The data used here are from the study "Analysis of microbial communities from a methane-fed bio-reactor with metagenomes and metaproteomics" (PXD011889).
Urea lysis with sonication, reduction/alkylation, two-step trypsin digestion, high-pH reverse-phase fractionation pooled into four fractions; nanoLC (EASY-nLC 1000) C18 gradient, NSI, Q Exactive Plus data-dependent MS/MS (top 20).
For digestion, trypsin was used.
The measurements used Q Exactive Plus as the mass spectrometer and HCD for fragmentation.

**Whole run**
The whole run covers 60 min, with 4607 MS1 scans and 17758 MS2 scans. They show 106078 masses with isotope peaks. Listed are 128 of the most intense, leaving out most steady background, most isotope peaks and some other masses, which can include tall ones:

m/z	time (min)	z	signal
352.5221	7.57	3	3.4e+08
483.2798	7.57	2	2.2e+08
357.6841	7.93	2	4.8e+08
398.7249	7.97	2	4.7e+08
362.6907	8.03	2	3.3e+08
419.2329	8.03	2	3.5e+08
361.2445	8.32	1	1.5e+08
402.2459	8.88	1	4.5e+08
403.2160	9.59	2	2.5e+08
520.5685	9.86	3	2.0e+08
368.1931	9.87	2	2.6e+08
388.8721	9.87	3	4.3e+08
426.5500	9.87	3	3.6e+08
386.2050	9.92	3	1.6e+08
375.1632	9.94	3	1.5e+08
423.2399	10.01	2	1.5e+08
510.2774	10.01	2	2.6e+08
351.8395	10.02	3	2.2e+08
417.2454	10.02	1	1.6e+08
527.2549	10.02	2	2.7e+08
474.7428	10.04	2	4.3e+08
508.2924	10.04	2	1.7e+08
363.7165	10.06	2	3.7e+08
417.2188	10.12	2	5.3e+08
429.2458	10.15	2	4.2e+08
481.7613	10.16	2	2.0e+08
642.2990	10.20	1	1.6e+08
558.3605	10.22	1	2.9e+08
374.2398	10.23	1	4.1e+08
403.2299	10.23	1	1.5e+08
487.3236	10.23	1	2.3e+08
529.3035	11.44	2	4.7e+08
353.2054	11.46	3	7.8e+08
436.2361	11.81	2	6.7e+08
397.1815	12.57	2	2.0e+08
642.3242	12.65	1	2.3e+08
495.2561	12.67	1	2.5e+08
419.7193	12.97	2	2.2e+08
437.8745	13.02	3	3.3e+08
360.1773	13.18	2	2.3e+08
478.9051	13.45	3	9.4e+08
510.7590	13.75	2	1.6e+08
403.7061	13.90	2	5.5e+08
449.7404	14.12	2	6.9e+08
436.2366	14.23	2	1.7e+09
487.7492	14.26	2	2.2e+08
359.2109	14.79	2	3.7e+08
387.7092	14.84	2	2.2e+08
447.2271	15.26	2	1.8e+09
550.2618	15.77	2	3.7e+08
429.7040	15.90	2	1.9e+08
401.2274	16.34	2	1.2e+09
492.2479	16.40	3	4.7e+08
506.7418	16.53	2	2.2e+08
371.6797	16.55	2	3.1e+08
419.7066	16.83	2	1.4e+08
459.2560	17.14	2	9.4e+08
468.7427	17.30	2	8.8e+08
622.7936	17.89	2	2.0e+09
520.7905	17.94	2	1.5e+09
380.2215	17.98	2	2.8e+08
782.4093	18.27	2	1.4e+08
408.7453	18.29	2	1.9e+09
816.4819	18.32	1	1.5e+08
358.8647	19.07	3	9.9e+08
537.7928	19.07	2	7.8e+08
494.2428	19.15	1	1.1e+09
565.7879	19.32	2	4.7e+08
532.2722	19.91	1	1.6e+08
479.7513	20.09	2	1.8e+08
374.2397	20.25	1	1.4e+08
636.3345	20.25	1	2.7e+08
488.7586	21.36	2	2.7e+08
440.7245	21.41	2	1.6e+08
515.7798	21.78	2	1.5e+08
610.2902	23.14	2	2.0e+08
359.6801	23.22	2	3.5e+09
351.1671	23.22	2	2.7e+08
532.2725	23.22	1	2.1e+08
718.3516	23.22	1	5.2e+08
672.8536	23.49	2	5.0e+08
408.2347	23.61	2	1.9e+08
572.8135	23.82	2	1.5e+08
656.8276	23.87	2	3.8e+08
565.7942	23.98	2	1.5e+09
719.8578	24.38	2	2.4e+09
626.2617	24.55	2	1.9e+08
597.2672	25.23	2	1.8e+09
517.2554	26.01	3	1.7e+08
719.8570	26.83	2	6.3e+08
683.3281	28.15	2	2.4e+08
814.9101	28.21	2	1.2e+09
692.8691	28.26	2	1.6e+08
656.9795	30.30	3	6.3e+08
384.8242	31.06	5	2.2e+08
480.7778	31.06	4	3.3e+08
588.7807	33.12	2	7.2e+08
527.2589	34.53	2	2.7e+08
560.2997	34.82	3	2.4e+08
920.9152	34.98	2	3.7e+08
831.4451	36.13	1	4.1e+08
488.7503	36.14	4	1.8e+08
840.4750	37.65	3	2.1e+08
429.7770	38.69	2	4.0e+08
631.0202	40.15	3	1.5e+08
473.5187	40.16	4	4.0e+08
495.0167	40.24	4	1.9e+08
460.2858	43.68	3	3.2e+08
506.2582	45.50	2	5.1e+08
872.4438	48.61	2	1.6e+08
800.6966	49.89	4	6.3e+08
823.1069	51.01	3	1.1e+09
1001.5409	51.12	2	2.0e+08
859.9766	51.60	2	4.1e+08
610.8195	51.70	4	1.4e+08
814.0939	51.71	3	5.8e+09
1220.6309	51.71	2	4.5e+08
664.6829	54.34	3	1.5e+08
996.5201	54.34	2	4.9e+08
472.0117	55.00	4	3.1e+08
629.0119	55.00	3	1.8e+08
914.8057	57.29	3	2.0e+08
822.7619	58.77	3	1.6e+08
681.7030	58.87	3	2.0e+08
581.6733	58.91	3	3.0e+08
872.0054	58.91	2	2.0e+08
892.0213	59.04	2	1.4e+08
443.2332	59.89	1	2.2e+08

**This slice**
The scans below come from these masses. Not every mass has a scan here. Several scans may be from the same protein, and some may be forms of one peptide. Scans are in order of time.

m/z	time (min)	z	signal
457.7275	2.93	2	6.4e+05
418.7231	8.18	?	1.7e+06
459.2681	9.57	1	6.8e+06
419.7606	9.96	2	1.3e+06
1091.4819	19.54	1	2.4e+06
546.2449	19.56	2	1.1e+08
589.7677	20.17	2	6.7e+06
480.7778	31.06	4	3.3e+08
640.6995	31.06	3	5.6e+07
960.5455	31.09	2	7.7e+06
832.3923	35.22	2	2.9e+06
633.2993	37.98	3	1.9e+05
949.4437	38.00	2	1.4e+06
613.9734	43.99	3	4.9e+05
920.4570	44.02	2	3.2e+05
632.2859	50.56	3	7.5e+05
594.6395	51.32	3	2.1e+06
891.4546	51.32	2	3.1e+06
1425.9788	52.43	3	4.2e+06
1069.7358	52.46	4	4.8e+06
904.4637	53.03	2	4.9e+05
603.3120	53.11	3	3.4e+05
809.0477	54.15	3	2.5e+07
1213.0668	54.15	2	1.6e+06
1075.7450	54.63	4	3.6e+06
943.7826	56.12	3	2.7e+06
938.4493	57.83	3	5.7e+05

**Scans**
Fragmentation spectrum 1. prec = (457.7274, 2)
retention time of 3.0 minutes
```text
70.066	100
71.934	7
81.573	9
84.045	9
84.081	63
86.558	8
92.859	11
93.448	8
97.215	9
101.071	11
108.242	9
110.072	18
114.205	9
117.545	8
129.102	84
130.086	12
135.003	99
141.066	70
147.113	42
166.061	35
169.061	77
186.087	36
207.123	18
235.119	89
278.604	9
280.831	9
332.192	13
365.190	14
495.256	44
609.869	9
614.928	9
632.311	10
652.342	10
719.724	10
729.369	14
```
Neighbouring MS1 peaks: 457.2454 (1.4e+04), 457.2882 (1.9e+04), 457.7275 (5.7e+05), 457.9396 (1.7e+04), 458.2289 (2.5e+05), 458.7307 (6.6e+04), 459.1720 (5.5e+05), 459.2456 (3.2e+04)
Proposed peptide: ANPHYGQK, probability 90%
Annotated peaks: imm(P) at 70.07, y1-H2O at 129.10, b2-NH3 at 169.06, imm(K-NH3) at 84.08, y4 at 495.26, y1 at 147.11, b2 at 186.09, imm(H) at 110.07, y6++ at 365.19, y6 at 729.37, y3 at 332.19, y1-NH3 at 130.09, imm(Q) at 101.07, y5 at 632.31, imm(Q-NH3) at 84.05

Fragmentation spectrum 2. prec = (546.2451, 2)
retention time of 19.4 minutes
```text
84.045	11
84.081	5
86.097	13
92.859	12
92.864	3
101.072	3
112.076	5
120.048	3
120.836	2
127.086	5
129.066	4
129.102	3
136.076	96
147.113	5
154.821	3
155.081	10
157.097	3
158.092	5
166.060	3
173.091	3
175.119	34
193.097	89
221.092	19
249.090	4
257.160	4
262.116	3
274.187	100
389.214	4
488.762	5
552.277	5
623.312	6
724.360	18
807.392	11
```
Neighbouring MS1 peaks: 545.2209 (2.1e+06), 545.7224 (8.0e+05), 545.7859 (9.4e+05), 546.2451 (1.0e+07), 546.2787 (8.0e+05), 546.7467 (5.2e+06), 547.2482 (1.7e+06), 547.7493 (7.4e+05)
Proposed peptide: GYM[Oxidation]TAYDVR, probability 99%
Annotated peaks: y2 at 274.19, imm(Y) at 136.08, a2 at 193.10, y1 at 175.12, b2 at 221.09, y6 at 724.36, y7-CH4SO at 807.39, int. TA-H2O at 155.08, y5 at 623.31, y4 at 552.28, y1-NH3 at 158.09, y3 at 389.21, y2-NH3 at 257.16, int. M[Oxidation]T at 249.09, int. TA at 173.09

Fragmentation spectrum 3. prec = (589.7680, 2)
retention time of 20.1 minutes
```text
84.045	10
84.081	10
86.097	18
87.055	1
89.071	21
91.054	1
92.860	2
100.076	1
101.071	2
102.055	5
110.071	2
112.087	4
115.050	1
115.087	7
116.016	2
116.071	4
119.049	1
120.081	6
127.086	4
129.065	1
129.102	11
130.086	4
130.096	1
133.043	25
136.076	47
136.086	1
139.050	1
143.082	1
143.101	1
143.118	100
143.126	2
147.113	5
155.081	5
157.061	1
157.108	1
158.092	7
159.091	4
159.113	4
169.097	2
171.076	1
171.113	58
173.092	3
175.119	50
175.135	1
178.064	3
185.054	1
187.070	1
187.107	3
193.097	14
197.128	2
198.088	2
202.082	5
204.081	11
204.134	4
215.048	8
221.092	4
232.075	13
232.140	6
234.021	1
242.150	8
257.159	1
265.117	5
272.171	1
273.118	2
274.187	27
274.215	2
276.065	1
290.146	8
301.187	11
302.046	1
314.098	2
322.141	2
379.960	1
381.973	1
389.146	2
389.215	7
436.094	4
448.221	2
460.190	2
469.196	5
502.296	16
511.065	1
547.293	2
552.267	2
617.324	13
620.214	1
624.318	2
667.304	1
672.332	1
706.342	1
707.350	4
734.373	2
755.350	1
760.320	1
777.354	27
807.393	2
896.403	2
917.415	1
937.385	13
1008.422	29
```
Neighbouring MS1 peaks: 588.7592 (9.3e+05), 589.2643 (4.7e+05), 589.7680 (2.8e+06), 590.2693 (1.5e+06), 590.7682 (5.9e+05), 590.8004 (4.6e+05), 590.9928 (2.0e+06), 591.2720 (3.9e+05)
Proposed peptide: AVAC[Carbamidomethyl]C[Carbamidomethyl]DIVN[Deamidated]R, probability 99%
Annotated peaks: a2 at 143.12, b2 at 171.11, y1 at 175.12, y8 at 1008.42, y6 at 777.35, imm(C(cam)) at 133.04, imm(L/I) at 86.10, y4 at 502.30, y7 at 937.39, int. AC[Carbamidomethyl] at 232.08, y5 at 617.32, int. AC[Carbamidomethyl]-CO at 204.08, b3 at 242.15, y2 at 290.15, y3 at 389.22, y1-NH3 at 158.09, y7++ at 469.20, imm(R-NH3) at 112.09, int. C[Carbamidomethyl]C[Carbamidomethyl]D at 436.09, y7-H2O++ at 460.19, y2-NH3 at 273.12, int. C[Carbamidomethyl]DI at 389.15, int. C[Carbamidomethyl]D at 276.07, y1-H2O at 157.11

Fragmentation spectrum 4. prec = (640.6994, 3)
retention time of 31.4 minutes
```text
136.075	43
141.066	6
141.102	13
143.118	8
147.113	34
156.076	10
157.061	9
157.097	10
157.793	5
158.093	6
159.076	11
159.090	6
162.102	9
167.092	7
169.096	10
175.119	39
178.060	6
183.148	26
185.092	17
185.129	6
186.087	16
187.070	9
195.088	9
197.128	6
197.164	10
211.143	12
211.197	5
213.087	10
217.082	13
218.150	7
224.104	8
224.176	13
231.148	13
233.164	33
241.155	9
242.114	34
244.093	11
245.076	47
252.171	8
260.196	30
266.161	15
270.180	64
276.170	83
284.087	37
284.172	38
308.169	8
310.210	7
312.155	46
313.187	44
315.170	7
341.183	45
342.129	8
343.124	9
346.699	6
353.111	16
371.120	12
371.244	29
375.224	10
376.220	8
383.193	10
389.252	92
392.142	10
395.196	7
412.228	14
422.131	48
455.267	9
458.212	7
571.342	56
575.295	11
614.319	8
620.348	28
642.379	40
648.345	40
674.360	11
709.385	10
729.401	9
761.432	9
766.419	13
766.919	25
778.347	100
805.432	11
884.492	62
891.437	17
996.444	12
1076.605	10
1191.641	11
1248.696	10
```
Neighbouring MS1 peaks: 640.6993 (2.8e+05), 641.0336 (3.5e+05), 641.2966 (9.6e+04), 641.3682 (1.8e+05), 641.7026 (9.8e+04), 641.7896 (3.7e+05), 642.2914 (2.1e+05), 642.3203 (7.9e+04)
Proposed peptide: FKLPSGVIGHPIVYQHK, probability 99%
Annotated peaks: b3 at 389.25, b2 at 276.17, int. GVI at 270.18, y7 at 884.49, int. PSGV at 341.18, imm(Y) at 136.08, y2 at 284.17, y1 at 147.11, int. PSG at 242.11, b3-H2O at 371.24, y2-H2O at 266.16, y3 at 412.23, y14++ at 766.42, y4 at 575.30, y10 at 1191.64, y5 at 674.36, y13-NH3++ at 709.39, int. IVY at 376.22, int. PSG-H2O at 224.10, int. IGH at 308.17, int. PIV at 310.21, y3-NH3 at 395.20

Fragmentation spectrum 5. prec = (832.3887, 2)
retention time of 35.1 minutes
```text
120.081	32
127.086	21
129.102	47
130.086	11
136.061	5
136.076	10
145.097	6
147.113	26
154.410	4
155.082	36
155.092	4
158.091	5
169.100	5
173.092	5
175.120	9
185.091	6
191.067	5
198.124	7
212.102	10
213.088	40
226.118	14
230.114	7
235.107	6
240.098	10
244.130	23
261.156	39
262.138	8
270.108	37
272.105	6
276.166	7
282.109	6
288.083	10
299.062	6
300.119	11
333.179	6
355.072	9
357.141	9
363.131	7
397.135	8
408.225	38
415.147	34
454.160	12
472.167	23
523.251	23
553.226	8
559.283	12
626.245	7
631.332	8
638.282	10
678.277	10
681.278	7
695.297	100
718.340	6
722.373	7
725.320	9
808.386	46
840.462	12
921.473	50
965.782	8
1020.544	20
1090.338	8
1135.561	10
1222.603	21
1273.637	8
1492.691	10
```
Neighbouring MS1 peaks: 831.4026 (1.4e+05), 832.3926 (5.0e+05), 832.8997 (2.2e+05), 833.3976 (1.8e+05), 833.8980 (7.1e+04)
Proposed peptide: ATGPDSDVLIGDDFNK, probability 90%
Annotated peaks: y6 at 695.30, y8 at 921.47, y1-H2O at 129.10, y7 at 808.39, int. PD at 213.09, y2 at 261.16, y3 at 408.23, int. GPD at 270.11, b2-H2O at 155.08, int. PDSD at 415.15, imm(F) at 120.08, y1 at 147.11, y2-NH3 at 244.13, y4 at 523.25, y11 at 1222.60, y9 at 1020.54, y10-H2O++ at 559.28, int. PDS at 300.12, y1-NH3 at 130.09, b3-H2O at 212.10, y5 at 638.28, y6-NH3 at 678.28, int. GDD at 288.08, y10 at 1135.56, b8-H2O at 725.32, int. GPDS at 357.14, b7-H2O at 626.25, b3 at 230.11, int. PD-CO at 185.09, a2 at 145.10, int. PDS-H2O at 282.11, b2 at 173.09

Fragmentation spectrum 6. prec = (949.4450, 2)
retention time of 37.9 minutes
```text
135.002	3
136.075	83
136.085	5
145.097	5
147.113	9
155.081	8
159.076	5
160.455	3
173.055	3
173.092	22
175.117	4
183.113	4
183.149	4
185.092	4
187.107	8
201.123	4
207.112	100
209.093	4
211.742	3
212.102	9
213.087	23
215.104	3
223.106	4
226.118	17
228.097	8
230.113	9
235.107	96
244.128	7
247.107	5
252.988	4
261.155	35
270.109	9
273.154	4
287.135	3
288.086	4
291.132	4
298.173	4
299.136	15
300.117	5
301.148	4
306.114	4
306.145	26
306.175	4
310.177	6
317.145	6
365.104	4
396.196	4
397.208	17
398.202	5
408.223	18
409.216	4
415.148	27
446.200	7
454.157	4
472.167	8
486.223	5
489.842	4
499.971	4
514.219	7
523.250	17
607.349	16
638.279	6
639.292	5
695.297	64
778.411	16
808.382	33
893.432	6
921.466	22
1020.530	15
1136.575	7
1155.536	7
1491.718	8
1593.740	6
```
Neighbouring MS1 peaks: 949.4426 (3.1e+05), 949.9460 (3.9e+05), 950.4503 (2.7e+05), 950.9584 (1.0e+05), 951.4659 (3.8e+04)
Against scan 5, the neutral mass is about 234.11 Da heavier. The peaks in common include scan 5's y2, y3, y4, y5, y6, y7, y8 and y9.
Proposed peptide: AYATGPDSDVLIGDDFNK, probability 99%
Annotated peaks: a2 at 207.11, b2 at 235.11, imm(Y) at 136.08, y6 at 695.30, y2 at 261.16, y7 at 808.38, int. PDSD at 415.15, b3 at 306.15, int. PD at 213.09, y8 at 921.47, int. AT at 173.09, y3 at 408.22, y4 at 523.25, y9 at 1020.53, y1 at 147.11, int. ATG-H2O at 212.10, int. GPD at 270.11, int. ATG at 230.11, int. DV-CO at 187.11, int. GP at 155.08, y2-NH3 at 244.13, b5-H2O at 446.20, y5 at 638.28, int. AT-CO at 145.10, int. PDS at 300.12, int. TG at 159.08, int. PD-CO at 185.09, int. DV at 215.10, int. GD at 173.06

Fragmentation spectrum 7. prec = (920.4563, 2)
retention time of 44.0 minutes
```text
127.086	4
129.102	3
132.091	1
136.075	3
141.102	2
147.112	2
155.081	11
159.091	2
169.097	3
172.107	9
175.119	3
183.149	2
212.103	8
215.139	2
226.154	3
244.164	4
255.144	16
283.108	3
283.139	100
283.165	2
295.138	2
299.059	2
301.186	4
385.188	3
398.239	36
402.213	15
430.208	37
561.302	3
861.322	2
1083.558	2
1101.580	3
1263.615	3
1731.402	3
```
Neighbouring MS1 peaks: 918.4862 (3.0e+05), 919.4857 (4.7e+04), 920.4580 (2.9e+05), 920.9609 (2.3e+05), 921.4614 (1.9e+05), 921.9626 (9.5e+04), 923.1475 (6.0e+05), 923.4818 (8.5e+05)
Proposed peptide: [Delta:H(2)C(2)]-AGQFFVGATLNM[Oxidation]YPGPK, probability 90%
Annotated peaks: b3 at 283.14, b4 at 430.21, y4 at 398.24, a3 at 255.14, a4 at 402.21, b2 at 155.08, y3 at 301.19, a2 at 127.09, y2 at 244.16, y1-H2O at 129.10, y5 at 561.30, y2-H2O at 226.15, imm(Y) at 136.08, int. TL at 215.14, y1 at 147.11

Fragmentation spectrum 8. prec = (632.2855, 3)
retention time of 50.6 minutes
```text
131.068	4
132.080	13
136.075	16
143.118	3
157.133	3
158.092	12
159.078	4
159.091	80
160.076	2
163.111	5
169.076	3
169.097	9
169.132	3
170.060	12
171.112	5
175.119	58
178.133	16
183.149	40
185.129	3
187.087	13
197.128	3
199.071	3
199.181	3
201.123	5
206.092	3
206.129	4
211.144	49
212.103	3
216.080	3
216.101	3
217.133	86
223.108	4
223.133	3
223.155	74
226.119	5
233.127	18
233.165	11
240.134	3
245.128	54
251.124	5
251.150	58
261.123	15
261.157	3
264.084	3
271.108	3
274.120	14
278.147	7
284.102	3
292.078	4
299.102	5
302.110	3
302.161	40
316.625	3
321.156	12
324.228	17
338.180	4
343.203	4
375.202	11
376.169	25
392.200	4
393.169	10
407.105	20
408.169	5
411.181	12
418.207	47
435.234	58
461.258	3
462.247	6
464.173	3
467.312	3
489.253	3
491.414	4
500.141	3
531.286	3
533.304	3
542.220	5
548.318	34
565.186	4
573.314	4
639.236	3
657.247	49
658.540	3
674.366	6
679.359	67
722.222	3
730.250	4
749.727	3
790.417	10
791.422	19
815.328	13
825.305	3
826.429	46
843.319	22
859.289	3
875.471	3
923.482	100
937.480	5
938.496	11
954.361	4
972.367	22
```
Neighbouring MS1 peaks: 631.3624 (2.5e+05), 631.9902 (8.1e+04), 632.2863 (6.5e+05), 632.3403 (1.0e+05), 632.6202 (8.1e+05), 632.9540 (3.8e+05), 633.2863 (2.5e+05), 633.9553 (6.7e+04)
Proposed peptide: HIC[Carbamidomethyl]MDWEPFMLPYR, probability 99%
Annotated peaks: y7 at 923.48, int. PF-CO at 217.13, imm(W) at 159.09, a2 at 223.16, y5 at 679.36, b2 at 251.15, y3 at 435.23, y1 at 175.12, int. PF at 245.13, int. LP at 211.14, b5 at 657.25, y3-NH3 at 418.21, y6 at 826.43, int. LP-CO at 183.15, y4 at 548.32, int. PFM at 376.17, b6 at 843.32, b7 at 972.37, int. C[Carbamidomethyl]MD at 407.11, int. PY-CO at 233.13, imm(Y) at 136.08, int. PY at 261.12, int. IC[Carbamidomethyl] at 274.12, a6 at 815.33, b3 at 411.18, y2-NH3 at 321.16, y1-NH3 at 158.09, b3-H2O at 393.17, y7++ at 462.25, b4 at 542.22, b7-H2O at 954.36, int. C[Carbamidomethyl]M at 292.08, int. FML at 392.20, y2 at 338.18, b5-H2O at 639.24, int. PFML at 489.25, y4-NH3 at 531.29, b3++ at 206.09, int. C[Carbamidomethyl]M-CO at 264.08

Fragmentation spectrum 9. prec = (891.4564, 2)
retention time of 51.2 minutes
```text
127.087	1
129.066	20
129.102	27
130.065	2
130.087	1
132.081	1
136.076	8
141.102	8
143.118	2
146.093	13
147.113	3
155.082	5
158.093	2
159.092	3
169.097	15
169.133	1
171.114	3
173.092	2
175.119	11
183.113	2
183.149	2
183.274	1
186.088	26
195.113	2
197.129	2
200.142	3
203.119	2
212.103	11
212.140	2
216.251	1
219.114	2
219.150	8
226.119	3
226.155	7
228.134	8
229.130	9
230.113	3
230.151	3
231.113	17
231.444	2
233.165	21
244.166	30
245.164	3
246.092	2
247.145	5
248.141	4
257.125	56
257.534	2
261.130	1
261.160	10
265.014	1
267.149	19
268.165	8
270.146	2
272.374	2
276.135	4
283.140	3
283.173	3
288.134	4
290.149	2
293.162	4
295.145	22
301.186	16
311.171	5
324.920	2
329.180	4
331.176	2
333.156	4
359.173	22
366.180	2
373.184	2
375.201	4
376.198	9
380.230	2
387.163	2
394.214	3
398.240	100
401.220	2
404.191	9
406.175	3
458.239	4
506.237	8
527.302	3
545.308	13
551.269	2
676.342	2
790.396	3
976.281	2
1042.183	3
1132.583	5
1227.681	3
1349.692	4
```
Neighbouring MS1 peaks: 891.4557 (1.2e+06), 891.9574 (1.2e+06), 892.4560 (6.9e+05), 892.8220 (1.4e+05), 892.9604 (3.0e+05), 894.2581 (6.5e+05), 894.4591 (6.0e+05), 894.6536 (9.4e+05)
Proposed peptide: AGQFFVGATLNMFPGPK, probability 99%
Annotated peaks: y4 at 398.24, b3 at 257.13, y2 at 244.17, y1-H2O at 129.10, int. LNM at 359.17, b2 at 129.07, y3 at 301.19, y5 at 545.31, int. GAT-H2O at 212.10, b4 at 404.19, a4 at 376.20, a3 at 229.13, int. VGA at 228.13, y2-H2O at 226.16, y11 at 1132.58, int. TLN-H2O at 311.17, int. TLN at 329.18, int. FVGA at 375.20, int. GQF at 333.16, int. FFV at 394.21, y1 at 147.11, y7 at 790.40, int. GAT at 230.11, y4-H2O at 380.23, y6 at 676.34, b4-NH3 at 387.16, y1-NH3 at 130.09

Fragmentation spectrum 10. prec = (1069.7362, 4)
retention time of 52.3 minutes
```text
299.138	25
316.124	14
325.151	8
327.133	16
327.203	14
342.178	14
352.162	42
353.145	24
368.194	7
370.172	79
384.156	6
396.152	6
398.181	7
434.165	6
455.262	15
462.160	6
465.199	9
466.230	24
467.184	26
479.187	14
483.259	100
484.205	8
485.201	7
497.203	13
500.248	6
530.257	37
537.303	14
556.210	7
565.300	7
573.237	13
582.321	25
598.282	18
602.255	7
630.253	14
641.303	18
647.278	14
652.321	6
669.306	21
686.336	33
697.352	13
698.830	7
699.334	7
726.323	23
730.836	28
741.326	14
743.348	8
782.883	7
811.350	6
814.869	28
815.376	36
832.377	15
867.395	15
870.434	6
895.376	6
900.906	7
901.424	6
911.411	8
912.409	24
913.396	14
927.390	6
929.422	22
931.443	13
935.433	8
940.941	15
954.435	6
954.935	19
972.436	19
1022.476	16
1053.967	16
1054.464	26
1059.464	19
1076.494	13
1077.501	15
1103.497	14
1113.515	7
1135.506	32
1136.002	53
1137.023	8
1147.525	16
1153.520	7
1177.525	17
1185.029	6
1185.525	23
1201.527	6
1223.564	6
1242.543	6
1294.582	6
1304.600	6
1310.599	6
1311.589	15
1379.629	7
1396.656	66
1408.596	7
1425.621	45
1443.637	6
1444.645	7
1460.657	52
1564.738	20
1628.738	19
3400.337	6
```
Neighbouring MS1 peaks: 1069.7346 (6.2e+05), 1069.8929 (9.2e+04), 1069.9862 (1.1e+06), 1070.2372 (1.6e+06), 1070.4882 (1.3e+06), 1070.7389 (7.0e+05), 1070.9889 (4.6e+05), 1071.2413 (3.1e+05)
Proposed peptide: IGGGTNWGWFAYDPGTN[Deamidated]LIYYGSGNPAPWNETMRPGDNK via the M+1 peak, probability 45%; else IGGGTNWGWFAYDPGTNLIYYGSGN[Deamidated]PAPWNETMRPGDNK via the M+1 peak, probability 30%; else IGGGTNWGWFAYDPGTNLIYYGSGNPAPWN[Deamidated]ETMRPGDNK via the M+1 peak, probability 5%
Annotated peaks, taking the likeliest candidate: b13 at 1425.62, y5 at 530.26, b7 at 686.34, b9-NH3 at 912.41, b8-NH3 at 726.32, b9 at 929.42, b7-NH3 at 669.31, b10-NH3 at 1059.46, b11 at 1147.53, b10 iso1 at 1077.50, b10 at 1076.49, b8 at 743.35, b9-H2O at 911.41, b5-H2O at 368.19, b13-NH3 at 1408.60, y12 at 1444.65, y8-NH3 at 901.42, b6 at 500.25, b12 at 1310.60

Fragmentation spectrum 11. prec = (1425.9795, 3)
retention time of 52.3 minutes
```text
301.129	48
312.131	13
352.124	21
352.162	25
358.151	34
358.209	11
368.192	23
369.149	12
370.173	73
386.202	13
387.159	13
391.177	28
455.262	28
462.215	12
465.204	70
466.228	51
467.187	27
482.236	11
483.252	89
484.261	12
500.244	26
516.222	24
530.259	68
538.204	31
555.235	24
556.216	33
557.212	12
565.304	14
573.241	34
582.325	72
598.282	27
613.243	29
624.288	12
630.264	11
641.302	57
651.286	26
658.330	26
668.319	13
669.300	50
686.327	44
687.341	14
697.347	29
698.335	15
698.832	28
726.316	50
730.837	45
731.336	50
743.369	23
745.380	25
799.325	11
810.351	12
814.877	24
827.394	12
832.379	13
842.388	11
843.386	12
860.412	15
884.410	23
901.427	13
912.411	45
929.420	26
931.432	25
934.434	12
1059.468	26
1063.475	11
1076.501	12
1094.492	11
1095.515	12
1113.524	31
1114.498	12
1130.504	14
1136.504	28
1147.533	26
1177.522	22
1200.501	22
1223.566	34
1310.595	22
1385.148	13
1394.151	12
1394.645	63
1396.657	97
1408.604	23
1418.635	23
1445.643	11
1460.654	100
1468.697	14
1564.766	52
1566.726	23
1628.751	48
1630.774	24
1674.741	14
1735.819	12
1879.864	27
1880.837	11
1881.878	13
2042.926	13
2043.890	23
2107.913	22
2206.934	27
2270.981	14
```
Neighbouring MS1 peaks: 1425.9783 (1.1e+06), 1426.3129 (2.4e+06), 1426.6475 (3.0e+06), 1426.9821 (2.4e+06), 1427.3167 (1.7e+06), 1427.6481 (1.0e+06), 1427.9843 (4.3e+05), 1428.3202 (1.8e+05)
Proposed peptide: IGGGTNWGWFAYDPGTNLIYYGSGNPAPWN[Deamidated]ETMRPGDNK via the M+1 peak, probability 40%; else IGGGTNWGWFAYDPGTNLIYYGSGNPAPWNETMRPGDN[Deamidated]K via the M+1 peak, probability 15%
Annotated peaks, taking the likeliest candidate: int. PGTN at 370.17, y5 at 530.26, b8-NH3 at 726.32, b7-NH3 at 669.30, b9-NH3 at 912.41, b7 at 686.33, y10-NH3++ at 573.24, int. NWG at 358.15, int. GWF at 391.18, y33-NH3++ at 1879.86, b10-NH3 at 1059.47, b6 at 500.24, b9 at 929.42, a7 at 658.33, b11 at 1147.53, b13-NH3 at 1408.60, b5-H2O at 368.19, y37-H2O++ at 2043.89, b12 at 1310.60, b11-NH3 at 1130.50, b7-H2O at 668.32, b5 at 386.20, y8-NH3 at 901.43, b10 at 1076.50, int. GWFA at 462.22, a5 at 358.21, b6-H2O at 482.24, y12 at 1445.64

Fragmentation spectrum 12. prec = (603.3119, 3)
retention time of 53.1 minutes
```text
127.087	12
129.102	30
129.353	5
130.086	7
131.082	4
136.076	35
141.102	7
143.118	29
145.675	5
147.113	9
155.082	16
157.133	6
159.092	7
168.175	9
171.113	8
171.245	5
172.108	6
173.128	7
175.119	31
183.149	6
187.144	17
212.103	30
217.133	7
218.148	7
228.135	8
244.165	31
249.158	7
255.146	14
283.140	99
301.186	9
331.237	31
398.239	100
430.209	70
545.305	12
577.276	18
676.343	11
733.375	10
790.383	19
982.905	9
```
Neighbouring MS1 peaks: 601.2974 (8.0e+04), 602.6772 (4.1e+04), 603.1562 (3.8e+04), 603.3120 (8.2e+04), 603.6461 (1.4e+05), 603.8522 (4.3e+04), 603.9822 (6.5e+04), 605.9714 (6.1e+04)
Against scan 9, the neutral mass is about 26.02 Da heavier. Shared peaks include scan 9's y1, y2, y3, y4, y5 and y7. Shifted by that mass: scan 9's b2 to 155.08, b3 to 283.14, b4 to 430.21.
Proposed peptide: [Delta:H(2)C(2)]-AGQFFVGATLNMFPGPK, probability 90%
Annotated peaks: y4 at 398.24, b3 at 283.14, b4 at 430.21, y2 at 244.17, y1-H2O at 129.10, y7 at 790.38, b5 at 577.28, b2 at 155.08, a3 at 255.15, y5 at 545.31, a2 at 127.09, b6 at 676.34, b7 at 733.38, y1 at 147.11, y3 at 301.19, int. LN at 228.14, y1-NH3 at 130.09

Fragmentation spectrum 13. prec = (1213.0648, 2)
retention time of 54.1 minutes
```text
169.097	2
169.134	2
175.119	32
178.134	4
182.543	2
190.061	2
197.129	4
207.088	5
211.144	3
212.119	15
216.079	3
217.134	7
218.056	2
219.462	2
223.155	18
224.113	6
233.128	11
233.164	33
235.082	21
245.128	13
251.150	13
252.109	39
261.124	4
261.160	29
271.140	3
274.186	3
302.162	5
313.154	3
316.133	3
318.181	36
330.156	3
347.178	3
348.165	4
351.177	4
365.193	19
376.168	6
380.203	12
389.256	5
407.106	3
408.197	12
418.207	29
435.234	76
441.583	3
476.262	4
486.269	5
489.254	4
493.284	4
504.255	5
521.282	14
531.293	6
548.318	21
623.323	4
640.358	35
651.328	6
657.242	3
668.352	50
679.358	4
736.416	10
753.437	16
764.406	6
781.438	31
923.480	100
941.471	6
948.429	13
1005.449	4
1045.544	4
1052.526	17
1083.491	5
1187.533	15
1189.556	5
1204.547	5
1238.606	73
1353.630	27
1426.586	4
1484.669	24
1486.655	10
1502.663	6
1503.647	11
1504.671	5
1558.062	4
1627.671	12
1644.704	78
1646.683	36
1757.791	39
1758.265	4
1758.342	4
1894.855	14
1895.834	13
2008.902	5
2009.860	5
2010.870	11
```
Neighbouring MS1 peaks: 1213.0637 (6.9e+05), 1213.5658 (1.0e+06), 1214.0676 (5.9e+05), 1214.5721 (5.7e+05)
Relative to scan 8, the neutral mass is about 530.28 Da heavier. Shared peaks include scan 8's y1, y3, y4, y5 and y7. Moved by the same mass: scan 8's b2 to 781.44 (b7 here), b3 to 941.47 (b8 here), b5 to 1187.53 (b10 here), b7 to 1502.66 (b12 here).
Proposed peptide: FLGVNHIC[Carbamidomethyl]MDWEPFMLPYR, probability 99%
Annotated peaks: y7 at 923.48, y12 at 1644.70, y3 at 435.23, y9 at 1238.61, b6 at 668.35, y13 at 1757.79, int. NH at 252.11, b3 at 318.18, a6 at 640.36, a2 at 233.16, y1 at 175.12, b7 at 781.44, y3-NH3 at 418.21, b2 at 261.16, y10 at 1353.63, y11 at 1484.67, y4 at 548.32, int. NHI at 365.19, int. HI-CO at 223.16, y8 at 1052.53, a7 at 753.44, b10 at 1187.53, y14 at 1894.86, int. PF at 245.13, int. HI at 251.15, int. GVNH at 408.20, y12-NH3 at 1627.67, int. PY-CO at 233.13, int. PF-CO at 217.13, b6-NH3 at 651.33, int. NH-CO at 224.11, int. PFM at 376.17, b5 at 531.29, b12 at 1502.66, b8 at 941.47, b7-NH3 at 764.41, y15 at 2008.90, parent-NH3++ at 1204.55, y5 at 679.36, int. PY at 261.12, int. VNH at 351.18, int. PFML at 489.25, int. C[Carbamidomethyl]MD at 407.11, int. LP at 211.14, int. GVN at 271.14

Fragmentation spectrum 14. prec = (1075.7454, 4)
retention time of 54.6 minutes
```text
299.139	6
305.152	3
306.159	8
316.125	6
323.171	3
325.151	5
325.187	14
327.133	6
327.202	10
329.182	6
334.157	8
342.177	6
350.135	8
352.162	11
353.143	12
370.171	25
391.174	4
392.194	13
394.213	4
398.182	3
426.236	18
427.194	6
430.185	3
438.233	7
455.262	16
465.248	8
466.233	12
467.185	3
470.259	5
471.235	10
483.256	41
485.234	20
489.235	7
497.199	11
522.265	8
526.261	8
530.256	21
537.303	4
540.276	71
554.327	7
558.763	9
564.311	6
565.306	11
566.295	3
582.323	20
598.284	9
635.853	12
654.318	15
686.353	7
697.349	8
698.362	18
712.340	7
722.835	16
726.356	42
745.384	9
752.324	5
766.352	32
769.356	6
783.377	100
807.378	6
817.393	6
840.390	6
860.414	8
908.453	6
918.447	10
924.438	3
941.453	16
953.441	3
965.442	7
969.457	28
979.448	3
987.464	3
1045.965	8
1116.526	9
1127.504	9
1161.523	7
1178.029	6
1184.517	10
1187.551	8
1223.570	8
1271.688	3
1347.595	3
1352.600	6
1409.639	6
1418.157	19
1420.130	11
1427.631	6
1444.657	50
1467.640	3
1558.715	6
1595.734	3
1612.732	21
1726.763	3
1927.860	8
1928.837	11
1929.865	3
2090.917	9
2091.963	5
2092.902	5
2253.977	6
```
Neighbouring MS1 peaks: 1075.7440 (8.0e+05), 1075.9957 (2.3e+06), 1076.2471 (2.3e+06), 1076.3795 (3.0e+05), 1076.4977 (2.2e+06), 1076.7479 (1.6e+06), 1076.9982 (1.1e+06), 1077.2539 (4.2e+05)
Proposed peptide: [Delta:H(2)C(2)]-IGGGTNWGWFAYDPGTNLIYYGSGNPAPWNETMRPGDNK, probability 35%
Annotated peaks: y12 at 1444.66, y14 at 1612.73, y5 at 530.26, y12++ at 722.84, y8 at 918.45, y20++ at 1127.50, y19 at 2090.92, y18 at 1927.86, b6 at 526.26, y19++ at 1045.97, y10 at 1161.52, b7 at 712.34, y6 at 686.35, y20 at 2253.98, y12-NH3 at 1427.63, y7 at 817.39, b8 at 769.36, b8-NH3 at 752.32, b5-H2O at 394.21, y15 at 1726.76, y11 at 1347.60, y14-NH3 at 1595.73

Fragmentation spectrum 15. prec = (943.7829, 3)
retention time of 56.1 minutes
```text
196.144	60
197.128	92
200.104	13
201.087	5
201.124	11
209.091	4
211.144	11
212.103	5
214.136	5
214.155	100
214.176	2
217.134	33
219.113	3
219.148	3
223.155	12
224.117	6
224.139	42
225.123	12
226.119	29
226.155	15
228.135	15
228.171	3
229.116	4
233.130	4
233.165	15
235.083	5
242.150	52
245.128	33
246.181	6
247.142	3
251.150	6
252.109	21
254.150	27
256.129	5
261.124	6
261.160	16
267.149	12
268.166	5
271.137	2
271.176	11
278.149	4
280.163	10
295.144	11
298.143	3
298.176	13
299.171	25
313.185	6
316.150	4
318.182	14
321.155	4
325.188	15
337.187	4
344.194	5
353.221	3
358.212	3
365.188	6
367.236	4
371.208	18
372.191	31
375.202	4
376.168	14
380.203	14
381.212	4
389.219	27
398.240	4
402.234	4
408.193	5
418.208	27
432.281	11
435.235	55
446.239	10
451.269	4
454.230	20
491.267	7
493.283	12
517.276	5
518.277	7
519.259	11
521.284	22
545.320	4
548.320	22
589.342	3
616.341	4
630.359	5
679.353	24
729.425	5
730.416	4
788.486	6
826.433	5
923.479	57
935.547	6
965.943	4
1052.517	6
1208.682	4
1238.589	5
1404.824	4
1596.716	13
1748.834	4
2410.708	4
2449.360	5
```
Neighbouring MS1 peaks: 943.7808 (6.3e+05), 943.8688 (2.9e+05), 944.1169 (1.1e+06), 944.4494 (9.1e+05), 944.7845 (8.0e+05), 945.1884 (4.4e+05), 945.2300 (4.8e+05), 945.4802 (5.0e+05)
Relative to scan 13, the neutral mass is about 404.21 Da heavier. Recurring here: scan 13's y3, y4, y5, y7, y8 and y9.
Proposed peptide: QLFFLGVNHIC[Carbamidomethyl]M[Oxidation]DWEPFMLPYR, probability 90%
Annotated peaks: a2 at 214.16, y7 at 923.48, y3 at 435.24, b2 at 242.15, b2-H2O at 224.14, b3-NH3 at 372.19, y3-NH3 at 418.21, b3 at 389.22, y5 at 679.35, y4 at 548.32, b3-H2O at 371.21, int. PFM at 376.17, int. FLG at 318.18, b2-NH3 at 225.12, b4-NH3 at 519.26, b4-H2O at 518.28, y8 at 1052.52, y9 at 1238.59, y6 at 826.43, y2-NH3 at 321.16

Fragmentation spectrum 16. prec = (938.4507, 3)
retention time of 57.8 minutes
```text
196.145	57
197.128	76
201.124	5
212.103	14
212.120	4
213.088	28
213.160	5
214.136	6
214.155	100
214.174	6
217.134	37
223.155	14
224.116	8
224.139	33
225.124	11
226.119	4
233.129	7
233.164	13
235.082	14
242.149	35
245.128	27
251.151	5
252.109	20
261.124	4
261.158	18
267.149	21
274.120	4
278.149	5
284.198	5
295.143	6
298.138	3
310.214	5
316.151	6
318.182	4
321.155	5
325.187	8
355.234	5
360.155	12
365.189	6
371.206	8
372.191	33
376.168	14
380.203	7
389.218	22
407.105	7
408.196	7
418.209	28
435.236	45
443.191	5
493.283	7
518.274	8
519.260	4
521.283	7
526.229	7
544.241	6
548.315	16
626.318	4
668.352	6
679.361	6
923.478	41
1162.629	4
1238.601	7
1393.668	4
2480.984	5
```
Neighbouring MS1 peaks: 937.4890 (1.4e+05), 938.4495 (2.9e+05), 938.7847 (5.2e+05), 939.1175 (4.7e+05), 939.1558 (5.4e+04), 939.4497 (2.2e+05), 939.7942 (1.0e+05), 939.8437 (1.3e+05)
Relative to scan 15, the neutral mass is about 16.00 Da lighter. Shared peaks include scan 15's b2, b3, y3, y4, y5, y7 and y9.
Proposed peptide: QLFFLGVNHIC[Carbamidomethyl]MDWEPFMLPYR, probability 90%
Annotated peaks: a2 at 214.16, y3 at 435.24, y7 at 923.48, int. PF-CO at 217.13, b2 at 242.15, b3-NH3 at 372.19, b2-H2O at 224.14, y3-NH3 at 418.21, int. PF at 245.13, b3 at 389.22, int. FF-CO at 267.15, int. NH at 252.11, int. LF at 261.16, y4 at 548.32, int. PFM at 376.17, int. HI-CO at 223.16, int. LF-CO at 233.16, b2-NH3 at 225.12, int. NH-CO at 224.12, b4-H2O at 518.27, b3-H2O at 371.21, int. PY-CO at 233.13, int. GVNH at 408.20, y9 at 1238.60, int. C[Carbamidomethyl]MD at 407.11, y5 at 679.36, int. FF at 295.14, int. HI at 251.15, y2-NH3 at 321.16, int. IC[Carbamidomethyl] at 274.12, int. FLG at 318.18, b4-NH3 at 519.26, int. PY at 261.12

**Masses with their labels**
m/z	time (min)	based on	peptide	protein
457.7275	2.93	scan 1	ANPHYGQK	PQQ-dependent dehydrogenase, methanol/ethanol family (A0ABX6EHT5)
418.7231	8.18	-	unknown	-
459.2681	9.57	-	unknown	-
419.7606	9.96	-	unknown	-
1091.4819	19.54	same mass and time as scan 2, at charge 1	GYM[Oxidation]TAYDVR	PQQ-dependent dehydrogenase, methanol/ethanol family (A0ABX6EHT5)
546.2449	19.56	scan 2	GYM[Oxidation]TAYDVR	PQQ-dependent dehydrogenase, methanol/ethanol family (A0ABX6EHT5)
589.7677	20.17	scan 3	AVAC[Carbamidomethyl]C[Carbamidomethyl]DIVN[Deamidated]R	PQQ-dependent dehydrogenase, methanol/ethanol family (A0ABX6EHT5)
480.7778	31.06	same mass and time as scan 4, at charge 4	FKLPSGVIGHPIVYQHK	PQQ-dependent dehydrogenase, methanol/ethanol family (A0ABX6EHT5)
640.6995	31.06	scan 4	FKLPSGVIGHPIVYQHK	PQQ-dependent dehydrogenase, methanol/ethanol family (A0ABX6EHT5)
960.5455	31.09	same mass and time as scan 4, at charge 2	FKLPSGVIGHPIVYQHK	PQQ-dependent dehydrogenase, methanol/ethanol family (A0ABX6EHT5)
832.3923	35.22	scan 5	ATGPDSDVLIGDDFNK	PQQ-dependent dehydrogenase, methanol/ethanol family (A0ABX6EHT5)
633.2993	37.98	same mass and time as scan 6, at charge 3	AYATGPDSDVLIGDDFNK	PQQ-dependent dehydrogenase, methanol/ethanol family (A0ABX6EHT5)
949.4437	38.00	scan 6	AYATGPDSDVLIGDDFNK	PQQ-dependent dehydrogenase, methanol/ethanol family (A0ABX6EHT5)
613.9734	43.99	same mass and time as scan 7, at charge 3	[Delta:H(2)C(2)]-AGQFFVGATLNM[Oxidation]YPGPK	a variant or close relative of PQQ-dependent dehydrogenase, methanol/ethanol family (A0ABX6EHT5)
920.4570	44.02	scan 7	[Delta:H(2)C(2)]-AGQFFVGATLNM[Oxidation]YPGPK	a variant or close relative of PQQ-dependent dehydrogenase, methanol/ethanol family (A0ABX6EHT5)
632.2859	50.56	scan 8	HIC[Carbamidomethyl]MDWEPFMLPYR	PQQ-dependent dehydrogenase, methanol/ethanol family (A0ABX6EHT5)
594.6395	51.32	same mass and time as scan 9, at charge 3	AGQFFVGATLNMFPGPK	PQQ-dependent dehydrogenase, methanol/ethanol family (A0ABX6EHT5)
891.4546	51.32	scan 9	AGQFFVGATLNMFPGPK	PQQ-dependent dehydrogenase, methanol/ethanol family (A0ABX6EHT5)
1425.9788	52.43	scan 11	IGGGTNWGWFAYDPGTNLIYYGSGNPAPWN[Deamidated]ETMRPGDNK via the M+1 peak (only a guess)	a variant or close relative of PQQ-dependent dehydrogenase, methanol/ethanol family (A0ABX6EHT5), if the peptide is right
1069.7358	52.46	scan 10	IGGGTNWGWFAYDPGTN[Deamidated]LIYYGSGNPAPWNETMRPGDNK via the M+1 peak (uncertain)	a variant or close relative of PQQ-dependent dehydrogenase, methanol/ethanol family (A0ABX6EHT5)
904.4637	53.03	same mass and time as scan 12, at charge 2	[Delta:H(2)C(2)]-AGQFFVGATLNMFPGPK	PQQ-dependent dehydrogenase, methanol/ethanol family (A0ABX6EHT5)
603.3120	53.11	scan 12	[Delta:H(2)C(2)]-AGQFFVGATLNMFPGPK	PQQ-dependent dehydrogenase, methanol/ethanol family (A0ABX6EHT5)
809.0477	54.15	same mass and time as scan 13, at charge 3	FLGVNHIC[Carbamidomethyl]MDWEPFMLPYR	PQQ-dependent dehydrogenase, methanol/ethanol family (A0ABX6EHT5)
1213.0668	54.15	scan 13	FLGVNHIC[Carbamidomethyl]MDWEPFMLPYR	PQQ-dependent dehydrogenase, methanol/ethanol family (A0ABX6EHT5)
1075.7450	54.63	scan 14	[Delta:H(2)C(2)]-IGGGTNWGWFAYDPGTNLIYYGSGNPAPWNETMRPGDNK (only a guess)	a variant or close relative of PQQ-dependent dehydrogenase, methanol/ethanol family (A0ABX6EHT5), if the peptide is right
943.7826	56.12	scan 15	QLFFLGVNHIC[Carbamidomethyl]M[Oxidation]DWEPFMLPYR	a variant or close relative of PQQ-dependent dehydrogenase, methanol/ethanol family (A0ABX6EHT5)
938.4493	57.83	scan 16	QLFFLGVNHIC[Carbamidomethyl]MDWEPFMLPYR	a variant or close relative of PQQ-dependent dehydrogenase, methanol/ethanol family (A0ABX6EHT5)

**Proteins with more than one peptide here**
- Scans 1, 2, 3, 4, 5, 6, 7, 8, 9, 10, 12, 13, 15 and 16: 12 peptides of PQQ-dependent dehydrogenase, methanol/ethanol family (F7D13_08115, A0ABX6EHT5, Methylocystis rosea) or of its close relatives. Scans 11 and 14 may belong here too.